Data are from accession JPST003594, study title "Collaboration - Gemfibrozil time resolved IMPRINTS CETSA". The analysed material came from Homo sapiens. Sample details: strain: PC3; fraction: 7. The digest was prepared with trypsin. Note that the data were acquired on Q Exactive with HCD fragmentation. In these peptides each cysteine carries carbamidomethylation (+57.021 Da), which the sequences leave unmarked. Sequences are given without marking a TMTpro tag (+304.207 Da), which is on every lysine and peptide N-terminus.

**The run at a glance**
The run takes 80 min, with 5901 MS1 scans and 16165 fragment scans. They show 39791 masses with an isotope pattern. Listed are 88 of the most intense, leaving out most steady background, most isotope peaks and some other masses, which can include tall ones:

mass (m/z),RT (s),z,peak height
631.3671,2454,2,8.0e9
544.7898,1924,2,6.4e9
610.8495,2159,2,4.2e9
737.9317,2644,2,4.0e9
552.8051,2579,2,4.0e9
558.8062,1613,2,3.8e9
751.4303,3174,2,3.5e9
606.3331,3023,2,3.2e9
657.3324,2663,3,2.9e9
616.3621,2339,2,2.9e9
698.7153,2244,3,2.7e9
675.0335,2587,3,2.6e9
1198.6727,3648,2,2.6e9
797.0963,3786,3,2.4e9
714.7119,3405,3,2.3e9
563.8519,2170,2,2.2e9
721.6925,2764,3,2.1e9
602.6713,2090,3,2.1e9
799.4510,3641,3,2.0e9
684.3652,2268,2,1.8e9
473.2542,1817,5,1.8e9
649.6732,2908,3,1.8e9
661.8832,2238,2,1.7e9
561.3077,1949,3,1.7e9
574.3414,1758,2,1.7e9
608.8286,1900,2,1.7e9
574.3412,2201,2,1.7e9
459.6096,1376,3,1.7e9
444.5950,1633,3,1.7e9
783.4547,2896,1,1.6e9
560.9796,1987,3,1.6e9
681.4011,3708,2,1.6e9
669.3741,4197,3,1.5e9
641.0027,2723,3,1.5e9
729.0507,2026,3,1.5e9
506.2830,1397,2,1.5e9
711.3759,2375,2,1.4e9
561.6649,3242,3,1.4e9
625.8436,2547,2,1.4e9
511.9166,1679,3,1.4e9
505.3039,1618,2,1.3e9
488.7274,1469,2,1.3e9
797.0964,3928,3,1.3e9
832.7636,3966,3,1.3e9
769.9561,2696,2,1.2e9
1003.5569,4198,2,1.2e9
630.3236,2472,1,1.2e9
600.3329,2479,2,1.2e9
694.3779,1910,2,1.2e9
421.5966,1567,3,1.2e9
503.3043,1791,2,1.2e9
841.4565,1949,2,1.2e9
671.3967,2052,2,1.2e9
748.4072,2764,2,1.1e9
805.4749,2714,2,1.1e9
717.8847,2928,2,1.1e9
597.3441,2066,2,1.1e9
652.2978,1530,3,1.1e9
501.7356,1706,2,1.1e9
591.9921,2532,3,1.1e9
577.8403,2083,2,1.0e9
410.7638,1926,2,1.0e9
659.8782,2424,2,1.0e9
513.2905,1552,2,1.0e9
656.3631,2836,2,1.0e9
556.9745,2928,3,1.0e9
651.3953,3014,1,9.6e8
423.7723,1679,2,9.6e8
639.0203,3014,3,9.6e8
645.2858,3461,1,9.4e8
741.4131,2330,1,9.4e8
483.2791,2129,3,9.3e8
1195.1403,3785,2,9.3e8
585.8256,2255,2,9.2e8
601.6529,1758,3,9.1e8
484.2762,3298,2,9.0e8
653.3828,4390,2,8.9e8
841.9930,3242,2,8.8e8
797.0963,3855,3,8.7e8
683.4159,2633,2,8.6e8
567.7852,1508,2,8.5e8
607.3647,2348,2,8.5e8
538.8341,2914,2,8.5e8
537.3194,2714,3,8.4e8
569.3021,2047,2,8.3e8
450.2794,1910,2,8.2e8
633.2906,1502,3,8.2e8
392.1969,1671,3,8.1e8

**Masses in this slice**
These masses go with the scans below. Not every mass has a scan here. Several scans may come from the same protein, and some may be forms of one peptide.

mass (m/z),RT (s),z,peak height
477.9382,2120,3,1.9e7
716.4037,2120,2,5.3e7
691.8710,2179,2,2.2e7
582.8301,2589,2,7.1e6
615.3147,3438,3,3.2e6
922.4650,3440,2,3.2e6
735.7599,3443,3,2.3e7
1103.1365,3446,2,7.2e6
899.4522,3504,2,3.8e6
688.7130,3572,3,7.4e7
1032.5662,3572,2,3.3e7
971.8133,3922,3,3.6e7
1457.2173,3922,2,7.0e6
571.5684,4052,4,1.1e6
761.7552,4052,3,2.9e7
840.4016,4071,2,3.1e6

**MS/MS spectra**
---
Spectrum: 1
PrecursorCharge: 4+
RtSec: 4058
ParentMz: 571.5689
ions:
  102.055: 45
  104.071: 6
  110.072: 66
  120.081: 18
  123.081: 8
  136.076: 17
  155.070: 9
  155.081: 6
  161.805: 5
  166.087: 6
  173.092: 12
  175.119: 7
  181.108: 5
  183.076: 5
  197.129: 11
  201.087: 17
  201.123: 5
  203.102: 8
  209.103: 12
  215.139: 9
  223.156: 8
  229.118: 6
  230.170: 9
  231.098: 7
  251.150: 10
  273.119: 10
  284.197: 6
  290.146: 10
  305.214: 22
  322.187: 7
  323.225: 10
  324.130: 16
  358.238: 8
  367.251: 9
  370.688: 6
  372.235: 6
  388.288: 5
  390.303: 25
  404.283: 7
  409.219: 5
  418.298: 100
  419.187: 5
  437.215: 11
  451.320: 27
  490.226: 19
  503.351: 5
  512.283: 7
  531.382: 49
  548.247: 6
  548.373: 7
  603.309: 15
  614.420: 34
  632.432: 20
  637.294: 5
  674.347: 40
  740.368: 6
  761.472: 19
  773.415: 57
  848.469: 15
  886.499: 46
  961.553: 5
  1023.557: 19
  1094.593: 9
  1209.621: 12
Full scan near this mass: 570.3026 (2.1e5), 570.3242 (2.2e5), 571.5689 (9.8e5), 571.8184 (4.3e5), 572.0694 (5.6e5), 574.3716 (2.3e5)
Fragment matches:
ion	m/z
imm. E	102.055
imm. H	110.072
internal EA-CO	173.092
internal AH-CO	181.108
internal EA-H2O	183.076
internal LT-H2O	197.129
internal EA	201.087
internal ID-CO	201.123
internal TE-CO	203.102
internal AH	209.103
internal LT	215.139
internal HL-CO	223.156
internal ID	229.118
internal TE	231.098
internal HL	251.150
y2-NH3	273.119
internal LVA	284.197
y2	290.146
whole tag	305.214
internal AHL	322.187
internal DAH	324.130
a1	390.303
b1	418.298
y3	419.187
internal IDAH	437.215
y4	490.226
y9 2+	512.283
b2	531.382
y5	603.309
b3-H2O	614.420
b3	632.432
y6	674.347
b4	761.472
y7	773.415
y8	886.499
b6	961.553
y9	1023.557
y10	1094.593
y11	1209.621
Best candidate: ILTEAEIDAHLVALAERD
Confidence in the match: 0.99
Lower-ranked matches: none in contention
From: Proteasome subunit alpha type-6 (PSMA6, P60900)

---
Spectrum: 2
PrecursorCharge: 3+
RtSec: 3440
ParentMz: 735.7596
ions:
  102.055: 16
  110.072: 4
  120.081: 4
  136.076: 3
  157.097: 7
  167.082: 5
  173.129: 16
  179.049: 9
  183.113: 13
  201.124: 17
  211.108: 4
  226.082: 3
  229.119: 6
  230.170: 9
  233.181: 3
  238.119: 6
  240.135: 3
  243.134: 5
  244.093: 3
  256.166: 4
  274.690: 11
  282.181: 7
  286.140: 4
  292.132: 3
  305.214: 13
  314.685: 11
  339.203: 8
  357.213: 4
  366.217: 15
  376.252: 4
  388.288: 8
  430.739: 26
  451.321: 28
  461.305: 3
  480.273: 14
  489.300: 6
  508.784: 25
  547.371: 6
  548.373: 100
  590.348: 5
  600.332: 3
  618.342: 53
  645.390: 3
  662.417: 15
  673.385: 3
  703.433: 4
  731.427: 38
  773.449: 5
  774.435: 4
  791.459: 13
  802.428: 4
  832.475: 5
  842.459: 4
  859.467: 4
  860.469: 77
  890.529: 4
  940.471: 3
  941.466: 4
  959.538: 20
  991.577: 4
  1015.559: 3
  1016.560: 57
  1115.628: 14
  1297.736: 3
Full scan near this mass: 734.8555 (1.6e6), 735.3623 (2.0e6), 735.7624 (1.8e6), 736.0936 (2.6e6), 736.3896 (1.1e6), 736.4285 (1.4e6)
Fragment matches:
ion	m/z
imm. E	102.055
internal VG	157.097
internal VT-CO	173.129
internal VT-H2O	183.113
internal VT	201.124
internal EV-H2O	211.108
internal EN-H2O	226.082
internal EV	229.119
internal EI	243.134
internal EN	244.093
internal VGV	256.166
y2 2+	274.690
internal EVG	286.140
whole tag	305.214
internal GVVT	357.213
y1	451.321
a2	461.305
b2	489.300
y2	548.373
a3	590.348
b3-H2O	600.332
b3	618.342
y3-NH3	645.390
y3	662.417
a4	703.433
b4	731.427
y4-H2O	773.449
y4-NH3	774.435
y4	791.459
a5	832.475
b5-H2O	842.459
b5	860.469
y5	890.529
b6	959.538
y6	991.577
b7	1016.560
b8	1115.628
b10-H2O	1297.736
Best candidate: PSEIEVGVVTVENPK
Confidence in the match: 0.99
Lower-ranked matches: none in contention
From: Proteasome subunit alpha type-6 (PSMA6, P60900)

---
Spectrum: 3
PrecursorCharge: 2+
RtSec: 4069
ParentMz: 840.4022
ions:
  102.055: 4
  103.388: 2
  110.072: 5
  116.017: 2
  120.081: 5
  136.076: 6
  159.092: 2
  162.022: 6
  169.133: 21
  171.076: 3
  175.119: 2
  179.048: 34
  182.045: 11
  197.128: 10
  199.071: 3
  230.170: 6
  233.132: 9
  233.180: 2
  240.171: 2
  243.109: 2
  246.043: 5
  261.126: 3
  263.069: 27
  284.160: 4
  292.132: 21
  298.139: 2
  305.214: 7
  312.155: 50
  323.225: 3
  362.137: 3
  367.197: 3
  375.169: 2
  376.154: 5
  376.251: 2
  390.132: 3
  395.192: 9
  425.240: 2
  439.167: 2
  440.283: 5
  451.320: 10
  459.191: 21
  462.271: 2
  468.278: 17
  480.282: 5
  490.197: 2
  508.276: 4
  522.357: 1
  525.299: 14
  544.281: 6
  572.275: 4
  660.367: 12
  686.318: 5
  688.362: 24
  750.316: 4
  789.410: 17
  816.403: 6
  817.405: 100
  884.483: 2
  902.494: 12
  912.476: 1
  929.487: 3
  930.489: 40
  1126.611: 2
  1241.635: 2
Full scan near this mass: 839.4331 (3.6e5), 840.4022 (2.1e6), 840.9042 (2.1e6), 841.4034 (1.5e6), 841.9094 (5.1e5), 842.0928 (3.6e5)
Fragment matches:
ion	m/z
imm. E	102.055
imm. Y	136.076
internal PV-CO	169.133
y1	179.048
internal PV	197.128
internal M(+15.99)L-CO	233.132
internal M(+15.99)L	261.126
internal DM(+15.99)	263.069
y2	292.132
whole tag	305.214
internal PVD	312.155
internal VDM(+15.99)	362.137
y3-CH4SO	375.169
internal DM(+15.99)L	376.154
internal IPVD	425.240
y3	439.167
a1	440.283
internal PVDM(+15.99)	459.191
b1	468.278
y4-CH4SO	490.197
b2	525.299
internal PVDM(+15.99)L	572.275
a3	660.367
y6-CH4SO	686.318
b3	688.362
y6	750.316
a4	789.410
b4	817.405
a5	902.494
b5-H2O	912.476
b5	930.489
b7	1126.611
b8	1241.635
Best candidate: YGYEIPVDM(+15.99)LC
Confidence in the match: 0.99
Lower-ranked matches: none in contention
From: Proteasome subunit alpha type-6 (PSMA6, P60900)

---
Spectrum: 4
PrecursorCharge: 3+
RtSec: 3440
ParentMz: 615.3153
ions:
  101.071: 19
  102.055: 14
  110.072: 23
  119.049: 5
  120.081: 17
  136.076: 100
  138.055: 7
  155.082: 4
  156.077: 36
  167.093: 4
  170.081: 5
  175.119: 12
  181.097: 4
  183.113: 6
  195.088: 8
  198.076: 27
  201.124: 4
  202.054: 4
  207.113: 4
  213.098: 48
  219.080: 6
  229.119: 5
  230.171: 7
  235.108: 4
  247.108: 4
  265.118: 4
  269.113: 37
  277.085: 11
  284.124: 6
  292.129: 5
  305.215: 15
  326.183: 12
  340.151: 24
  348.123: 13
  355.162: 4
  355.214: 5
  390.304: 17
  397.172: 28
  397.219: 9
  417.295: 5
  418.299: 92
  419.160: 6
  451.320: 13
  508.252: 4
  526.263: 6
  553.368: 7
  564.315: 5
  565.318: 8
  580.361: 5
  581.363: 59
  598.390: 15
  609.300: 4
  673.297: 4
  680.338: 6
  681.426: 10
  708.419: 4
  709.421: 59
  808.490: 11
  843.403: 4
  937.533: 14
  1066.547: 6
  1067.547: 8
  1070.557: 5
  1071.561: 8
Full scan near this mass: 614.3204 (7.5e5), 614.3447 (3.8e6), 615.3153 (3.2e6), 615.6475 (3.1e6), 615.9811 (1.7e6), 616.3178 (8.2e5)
Fragment matches:
ion	m/z
imm. Q	101.071
imm. E	102.055
imm. H	110.072
imm. Y	136.076
y1	156.077
y2-H2O	195.088
internal VE-CO	201.124
internal YA-CO	207.113
y2	213.098
internal AM(+15.99)	219.080
internal VE	229.119
internal YA	235.108
internal M(+15.99)E	277.085
internal YQ	292.129
whole tag	305.215
y3	326.183
internal AM(+15.99)E	348.123
a1	390.304
y4	397.219
b1	418.299
internal AM(+15.99)EA	419.160
y5-H2O	508.252
y5	526.263
a2	553.368
b2	581.363
y6-CH4SO	609.300
y6	673.297
y7-CH4SO	680.338
a3	681.426
b3	709.421
b4	808.490
y8-CH4SO	843.403
b5	937.533
Best candidate: LYQVEYAM(+15.99)EAIGH
Confidence in the match: 0.90
Lower-ranked matches: none in contention
From: Proteasome subunit alpha type-4 (PSMA4, P25789)

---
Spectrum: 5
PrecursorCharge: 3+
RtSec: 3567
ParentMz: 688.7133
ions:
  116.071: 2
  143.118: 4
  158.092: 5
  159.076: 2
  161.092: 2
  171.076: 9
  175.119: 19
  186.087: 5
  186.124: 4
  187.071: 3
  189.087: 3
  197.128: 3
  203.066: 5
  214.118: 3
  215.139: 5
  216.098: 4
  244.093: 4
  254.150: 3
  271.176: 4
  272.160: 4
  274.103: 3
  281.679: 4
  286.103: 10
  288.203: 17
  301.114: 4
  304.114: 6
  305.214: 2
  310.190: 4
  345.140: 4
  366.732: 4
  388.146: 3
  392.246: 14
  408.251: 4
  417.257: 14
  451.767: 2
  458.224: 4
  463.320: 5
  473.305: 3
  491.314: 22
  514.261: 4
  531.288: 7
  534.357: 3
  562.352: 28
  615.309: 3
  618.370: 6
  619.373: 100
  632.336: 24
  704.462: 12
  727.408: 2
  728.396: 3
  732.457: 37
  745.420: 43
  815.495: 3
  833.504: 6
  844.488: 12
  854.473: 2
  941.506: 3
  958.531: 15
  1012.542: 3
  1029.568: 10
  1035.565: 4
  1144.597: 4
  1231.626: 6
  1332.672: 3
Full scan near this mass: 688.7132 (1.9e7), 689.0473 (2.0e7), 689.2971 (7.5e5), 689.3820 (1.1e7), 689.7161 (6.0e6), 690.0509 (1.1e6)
Fragment matches:
ion	m/z
y1-NH3	158.092
internal DA-CO	159.076
internal TS-CO	161.092
internal TS-H2O	171.076
y1	175.119
internal AN	186.087
internal NV-CO	186.124
internal DA	187.071
internal TS	189.087
internal IT-H2O	197.128
internal SD	203.066
internal NV	214.118
internal IT	215.139
internal TN	216.098
internal NE	244.093
internal GIT-H2O	254.150
y2-NH3	271.176
internal GIT	272.160
internal SDA	274.103
internal TSD-H2O	286.103
y2	288.203
internal DAN	301.114
internal TSD	304.114
whole tag	305.214
internal TNE	345.140
internal SDAN	388.146
b1	392.246
internal LTNE	458.224
a2	463.320
b2-H2O	473.305
b2	491.314
y4-NH3	514.261
y4	531.288
a3	534.357
b3	562.352
y5-NH3	615.309
b4	619.373
y5	632.336
a5	704.462
y6-H2O	727.408
y6-NH3	728.396
b5	732.457
y6	745.420
b6-H2O	815.495
b6	833.504
y7	844.488
y8-NH3	941.506
y8	958.531
y9-NH3	1012.542
y9	1029.568
b8	1035.565
y10	1144.597
y11	1231.626
y12	1332.672
Best candidate: SVAGITSDANVLTNELR
Confidence in the match: 0.99
Lower-ranked matches: none in contention
From: Proteasome subunit alpha type-4 (PSMA4, P25789)

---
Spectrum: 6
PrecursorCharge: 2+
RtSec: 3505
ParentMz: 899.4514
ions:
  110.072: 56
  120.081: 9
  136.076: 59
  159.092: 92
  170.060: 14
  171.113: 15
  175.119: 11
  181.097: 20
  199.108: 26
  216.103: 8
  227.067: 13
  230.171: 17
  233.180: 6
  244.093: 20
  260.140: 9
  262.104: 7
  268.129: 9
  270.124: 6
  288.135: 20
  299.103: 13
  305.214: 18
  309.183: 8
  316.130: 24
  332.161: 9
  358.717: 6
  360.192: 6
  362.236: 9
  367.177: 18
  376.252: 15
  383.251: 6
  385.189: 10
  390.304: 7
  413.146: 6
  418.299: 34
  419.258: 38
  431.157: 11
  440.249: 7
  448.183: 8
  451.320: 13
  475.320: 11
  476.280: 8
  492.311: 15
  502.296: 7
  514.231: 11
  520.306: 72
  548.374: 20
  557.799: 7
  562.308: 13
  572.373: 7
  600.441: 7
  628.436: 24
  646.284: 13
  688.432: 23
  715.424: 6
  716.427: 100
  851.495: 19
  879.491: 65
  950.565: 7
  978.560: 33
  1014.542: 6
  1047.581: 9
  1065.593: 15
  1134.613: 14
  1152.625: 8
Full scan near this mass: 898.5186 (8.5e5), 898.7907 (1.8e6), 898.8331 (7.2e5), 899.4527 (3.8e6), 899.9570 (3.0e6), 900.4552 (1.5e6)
Fragment matches:
ion	m/z
imm. Y	136.076
imm. W	159.092
internal TP-CO	171.113
internal TP-H2O	181.097
internal TP	199.108
y2-H2O	244.093
internal TW-CO	260.140
y2	262.104
internal TW-H2O	270.124
internal TW	288.135
whole tag	305.214
internal WE	316.130
internal PVY	360.192
internal PTW-H2O	367.177
internal PTW	385.189
b1	419.258
y3-NH3	431.157
y3	448.183
a2	492.311
b2-H2O	502.296
internal PTWE	514.231
b2	520.306
y5	646.284
a4	688.432
b4	716.427
a5	851.495
b5	879.491
a6	950.565
b6	978.560
b7-H2O	1047.581
b7	1065.593
b8-H2O	1134.613
b8	1152.625
Best candidate: NTPVYVSSPTWEN
Confidence in the match: 0.99
Lower-ranked matches: none in contention
From: Aspartate aminotransferase, cytoplasmic (GOT1, P17174)

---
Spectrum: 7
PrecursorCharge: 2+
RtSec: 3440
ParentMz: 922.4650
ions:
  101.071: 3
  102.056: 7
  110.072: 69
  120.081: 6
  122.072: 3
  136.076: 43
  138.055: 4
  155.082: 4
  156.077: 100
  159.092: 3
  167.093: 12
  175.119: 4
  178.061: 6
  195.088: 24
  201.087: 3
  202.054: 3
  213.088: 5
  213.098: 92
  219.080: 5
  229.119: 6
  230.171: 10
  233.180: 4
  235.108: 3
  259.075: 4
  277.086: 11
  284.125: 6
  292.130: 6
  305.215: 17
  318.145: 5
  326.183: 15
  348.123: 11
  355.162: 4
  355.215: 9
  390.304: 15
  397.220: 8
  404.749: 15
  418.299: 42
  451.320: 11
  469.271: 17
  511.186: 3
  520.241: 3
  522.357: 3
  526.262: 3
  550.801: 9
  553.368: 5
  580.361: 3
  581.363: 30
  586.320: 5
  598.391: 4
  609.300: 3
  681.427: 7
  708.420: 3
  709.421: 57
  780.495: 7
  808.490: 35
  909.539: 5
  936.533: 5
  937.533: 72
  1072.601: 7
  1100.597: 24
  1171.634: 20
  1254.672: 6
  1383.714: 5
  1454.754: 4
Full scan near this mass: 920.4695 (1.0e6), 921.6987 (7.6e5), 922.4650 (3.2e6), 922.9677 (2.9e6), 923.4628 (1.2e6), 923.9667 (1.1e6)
The same neutral mass as scan 4, at another charge and at about the same time. Recurring here: scan 4's b3, b4, b5, y1, y2, y3, y4 and y5.
Fragment matches:
ion	m/z
imm. Q	101.071
imm. E	102.056
imm. H	110.072
imm. Y	136.076
y1	156.077
y2-H2O	195.088
internal EA	201.087
y2	213.098
internal AM(+15.99)	219.080
internal VE	229.119
internal YA	235.108
internal M(+15.99)E-H2O	259.075
internal M(+15.99)E	277.086
internal YQ	292.130
whole tag	305.215
y3	326.183
internal AM(+15.99)E	348.123
a1	390.304
y4	397.220
b1	418.299
internal EYAM(+15.99)	511.186
internal YQVE	520.241
y5	526.262
a2	553.368
b2	581.363
y6-CH4SO	609.300
a3	681.427
b3	709.421
a4	780.495
b4	808.490
a5	909.539
b5	937.533
a6	1072.601
b6	1100.597
b7	1171.634
b8-CH4SO	1254.672
b9-CH4SO	1383.714
b10-CH4SO	1454.754
Best candidate: LYQVEYAM(+15.99)EAIGH
Confidence in the match: 0.99
Lower-ranked matches: none in contention
From: Proteasome subunit alpha type-4 (PSMA4, P25789)

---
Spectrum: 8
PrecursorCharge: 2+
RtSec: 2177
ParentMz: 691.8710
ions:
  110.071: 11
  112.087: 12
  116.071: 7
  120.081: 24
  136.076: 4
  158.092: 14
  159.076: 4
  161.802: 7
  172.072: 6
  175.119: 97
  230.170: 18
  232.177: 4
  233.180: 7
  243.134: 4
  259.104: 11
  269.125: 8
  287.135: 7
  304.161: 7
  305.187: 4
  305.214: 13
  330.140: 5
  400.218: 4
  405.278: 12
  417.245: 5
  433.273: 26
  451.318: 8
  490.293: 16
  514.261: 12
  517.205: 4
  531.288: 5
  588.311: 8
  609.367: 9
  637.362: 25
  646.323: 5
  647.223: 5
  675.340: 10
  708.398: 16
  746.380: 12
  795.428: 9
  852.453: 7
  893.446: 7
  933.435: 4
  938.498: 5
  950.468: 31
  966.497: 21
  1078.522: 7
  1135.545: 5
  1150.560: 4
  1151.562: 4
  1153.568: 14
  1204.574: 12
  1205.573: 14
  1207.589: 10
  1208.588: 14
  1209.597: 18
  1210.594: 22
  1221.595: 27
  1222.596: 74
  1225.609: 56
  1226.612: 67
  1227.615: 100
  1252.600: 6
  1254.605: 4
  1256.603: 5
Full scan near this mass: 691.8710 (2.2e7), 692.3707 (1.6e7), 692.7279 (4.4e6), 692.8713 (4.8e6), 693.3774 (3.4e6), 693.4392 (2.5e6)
Fragment matches:
ion	m/z
imm. R-NH3	112.087
imm. F	120.081
y1-NH3	158.092
y1	175.119
internal SGN	259.104
y2-NH3	287.135
y2	304.161
whole tag	305.214
internal ASGN	330.140
y3-NH3	400.218
a1	405.278
y3	417.245
b1	433.273
b2	490.293
y4-NH3	514.261
y4	531.288
y5	588.311
a3	609.367
b3	637.362
y6	675.340
b4	708.398
y7	746.380
b5	795.428
b6	852.453
y8	893.446
y9-NH3	933.435
a7	938.498
y9	950.468
b7	966.497
Best candidate: QGFASGNLER
Confidence in the match: 0.99
Lower-ranked matches: none in contention
From: Aspartate aminotransferase, cytoplasmic (GOT1, P17174)

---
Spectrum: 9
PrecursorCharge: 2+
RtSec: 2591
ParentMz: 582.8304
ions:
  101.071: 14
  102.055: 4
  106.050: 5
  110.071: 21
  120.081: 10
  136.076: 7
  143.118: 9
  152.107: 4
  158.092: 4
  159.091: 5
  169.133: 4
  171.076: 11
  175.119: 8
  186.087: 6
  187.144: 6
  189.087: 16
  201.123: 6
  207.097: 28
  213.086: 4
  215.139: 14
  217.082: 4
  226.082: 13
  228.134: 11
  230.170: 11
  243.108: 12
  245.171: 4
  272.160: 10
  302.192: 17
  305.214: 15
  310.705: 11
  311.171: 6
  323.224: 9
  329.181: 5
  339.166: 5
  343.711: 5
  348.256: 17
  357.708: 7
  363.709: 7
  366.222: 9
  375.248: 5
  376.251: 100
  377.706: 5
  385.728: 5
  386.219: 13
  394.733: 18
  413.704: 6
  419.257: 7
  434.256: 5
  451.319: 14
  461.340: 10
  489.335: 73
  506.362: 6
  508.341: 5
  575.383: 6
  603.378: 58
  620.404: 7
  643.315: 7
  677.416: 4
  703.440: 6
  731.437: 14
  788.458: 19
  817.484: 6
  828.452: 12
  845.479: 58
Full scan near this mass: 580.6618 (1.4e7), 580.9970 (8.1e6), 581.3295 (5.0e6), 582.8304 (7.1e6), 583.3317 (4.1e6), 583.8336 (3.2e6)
Fragment matches:
ion	m/z
imm. Q	101.071
y1	106.050
internal QG-CO	158.092
internal QG	186.087
internal LT-CO	187.144
y2-H2O	189.087
y2	207.097
internal LT	215.139
internal IN	228.134
internal NQ	243.108
internal GLT	272.160
whole tag	305.214
internal GGLT	329.181
a1	348.256
b1	376.251
a2	461.340
b2	489.335
a3	575.383
b3	603.378
a4	703.440
b4	731.437
b5	788.458
a6	817.484
b6-NH3	828.452
b6	845.479
Best candidate: AINQGGLTS
Confidence in the match: 0.99
Lower-ranked matches: none in contention
From: Proteasome subunit alpha type-6 (PSMA6, P60900)

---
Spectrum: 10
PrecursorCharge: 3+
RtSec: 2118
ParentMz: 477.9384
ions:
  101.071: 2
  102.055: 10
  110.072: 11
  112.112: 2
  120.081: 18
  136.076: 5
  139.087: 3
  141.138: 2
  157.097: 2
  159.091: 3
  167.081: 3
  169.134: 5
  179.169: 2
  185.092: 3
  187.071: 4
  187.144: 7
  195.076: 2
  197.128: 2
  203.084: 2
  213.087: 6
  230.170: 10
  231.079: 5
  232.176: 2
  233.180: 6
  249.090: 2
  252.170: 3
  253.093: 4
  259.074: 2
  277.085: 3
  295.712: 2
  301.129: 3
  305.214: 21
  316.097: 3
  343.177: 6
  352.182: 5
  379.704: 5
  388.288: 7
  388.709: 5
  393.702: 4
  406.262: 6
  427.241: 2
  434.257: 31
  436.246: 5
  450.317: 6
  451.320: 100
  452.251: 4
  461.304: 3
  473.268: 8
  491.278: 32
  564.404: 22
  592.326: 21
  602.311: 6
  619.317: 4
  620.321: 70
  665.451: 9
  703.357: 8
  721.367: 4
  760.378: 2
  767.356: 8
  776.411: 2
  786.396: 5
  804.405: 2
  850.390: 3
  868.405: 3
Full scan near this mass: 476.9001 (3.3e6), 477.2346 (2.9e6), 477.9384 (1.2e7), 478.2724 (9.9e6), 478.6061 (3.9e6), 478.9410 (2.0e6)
Fragment matches:
ion	m/z
imm. E	102.055
internal GE	187.071
internal M(+15.99)T-H2O	231.079
internal M(+15.99)T	249.090
internal EM(+15.99)-H2O	259.074
internal EM(+15.99)	277.085
whole tag	305.214
a1	406.262
b1	434.257
y1	451.320
b2-H2O	473.268
b2	491.278
y2	564.404
a3	592.326
b3-H2O	602.311
b3	620.321
y3	665.451
b4-CH4SO	703.357
b4	767.356
b5-CH4SO	804.405
b5-H2O	850.390
b5	868.405
Best candidate: EGEM(+15.99)TLK
Confidence in the match: 0.99
Lower-ranked matches: none in contention
From: Proteasome subunit alpha type-4 (PSMA4, P25789)

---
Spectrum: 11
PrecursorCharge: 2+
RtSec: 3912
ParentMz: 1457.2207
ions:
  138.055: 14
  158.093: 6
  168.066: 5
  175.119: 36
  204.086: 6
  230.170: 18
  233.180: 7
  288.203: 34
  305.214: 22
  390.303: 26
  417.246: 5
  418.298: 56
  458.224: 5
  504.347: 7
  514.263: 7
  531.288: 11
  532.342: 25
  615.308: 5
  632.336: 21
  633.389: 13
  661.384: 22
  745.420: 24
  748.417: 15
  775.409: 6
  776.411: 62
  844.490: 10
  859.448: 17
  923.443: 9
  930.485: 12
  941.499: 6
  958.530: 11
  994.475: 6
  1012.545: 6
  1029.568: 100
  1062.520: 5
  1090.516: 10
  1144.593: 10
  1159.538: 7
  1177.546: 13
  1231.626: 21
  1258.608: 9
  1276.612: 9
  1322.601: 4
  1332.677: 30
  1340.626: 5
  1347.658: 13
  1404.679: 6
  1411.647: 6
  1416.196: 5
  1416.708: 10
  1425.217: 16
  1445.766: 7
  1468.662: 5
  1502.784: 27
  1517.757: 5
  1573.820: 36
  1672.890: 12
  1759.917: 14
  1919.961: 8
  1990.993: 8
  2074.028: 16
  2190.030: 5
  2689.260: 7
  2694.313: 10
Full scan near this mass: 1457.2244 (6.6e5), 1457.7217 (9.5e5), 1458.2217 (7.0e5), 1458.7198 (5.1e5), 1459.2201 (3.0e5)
Against scan 5, this peptide measures about 849.31 Da heavier. The peaks in common include that scan's y5, y6, y7, y8, y9, y10, y11 and y12. Moved by the same mass: scan 5's b2 to 1340.626 (b9 here), b3 to 1411.647 (b10 here), b4 to 1468.662 (b11 here).
Fragment matches:
ion	m/z
y1-NH3	158.093
y1	175.119
y2	288.203
whole tag	305.214
a1	390.303
y3	417.246
b1	418.298
internal LTNE	458.224
a2	504.347
y4-NH3	514.263
y4	531.288
b2	532.342
y5-NH3	615.308
y5	632.336
a3	633.389
b3	661.384
y6	745.420
a4	748.417
b4	776.411
y7	844.490
b5-CH4SO	859.448
b5	923.443
b6-CH4SO	930.485
y8-NH3	941.499
y8	958.530
b6	994.475
y9-NH3	1012.545
y9	1029.568
b7-CH4SO	1090.516
y10	1144.593
b8-CH4SO	1177.546
y11	1231.626
b9-CH4SO	1276.612
b9-H2O	1322.601
y12	1332.677
b9	1340.626
b10-CH4SO	1347.658
b11-CH4SO	1404.679
b10	1411.647
prec-CH4SO 2+	1425.217
y13	1445.766
b11	1468.662
y14	1502.784
b12-CH4SO	1517.757
y15	1573.820
y16	1672.890
y17	1759.917
y18	1919.961
y19	1990.993
y20-CH4SO	2074.028
Best candidate: LNEDM(+15.99)ACSVAGITSDANVLTNELR
Confidence in the match: 0.99
Lower-ranked matches: none in contention
From: Proteasome subunit alpha type-4 (PSMA4, P25789)

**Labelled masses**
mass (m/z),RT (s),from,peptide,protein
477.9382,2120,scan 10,EGEM(+15.99)TLK,PSMA4
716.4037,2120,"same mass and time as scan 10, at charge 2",EGEM(+15.99)TLK,PSMA4
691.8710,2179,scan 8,QGFASGNLER,GOT1
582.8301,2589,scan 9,AINQGGLTS,PSMA6
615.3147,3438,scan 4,LYQVEYAM(+15.99)EAIGH,PSMA4
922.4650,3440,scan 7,LYQVEYAM(+15.99)EAIGH,PSMA4
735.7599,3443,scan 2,PSEIEVGVVTVENPK,PSMA6
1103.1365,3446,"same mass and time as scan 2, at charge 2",PSEIEVGVVTVENPK,PSMA6
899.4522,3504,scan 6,NTPVYVSSPTWEN,GOT1
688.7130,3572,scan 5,SVAGITSDANVLTNELR,PSMA4
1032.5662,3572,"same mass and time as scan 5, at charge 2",SVAGITSDANVLTNELR,PSMA4
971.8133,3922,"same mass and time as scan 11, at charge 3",LNEDM(+15.99)ACSVAGITSDANVLTNELR,PSMA4
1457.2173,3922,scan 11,LNEDM(+15.99)ACSVAGITSDANVLTNELR,PSMA4
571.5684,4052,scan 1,ILTEAEIDAHLVALAERD,PSMA6
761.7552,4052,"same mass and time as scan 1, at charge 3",ILTEAEIDAHLVALAERD,PSMA6
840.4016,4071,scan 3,YGYEIPVDM(+15.99)LC,PSMA6

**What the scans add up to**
- Scans 1, 2, 3 and 9: 4 peptides of Proteasome subunit alpha type-6 (PSMA6, P60900). These scans cover residues 31-39, 105-115, 212-226 and 229-246 of its 246 residues.
- Scans 4, 5, 7, 10 and 11: 4 peptides of Proteasome subunit alpha type-4 (PSMA4, P25789). These scans cover residues 18-30, 68-91 and 181-187 of its 261 residues.
- Scans 6 and 8: 2 peptides of Aspartate aminotransferase, cytoplasmic (GOT1, P17174). These scans cover residues 131-143 and 227-236 of its 413 residues.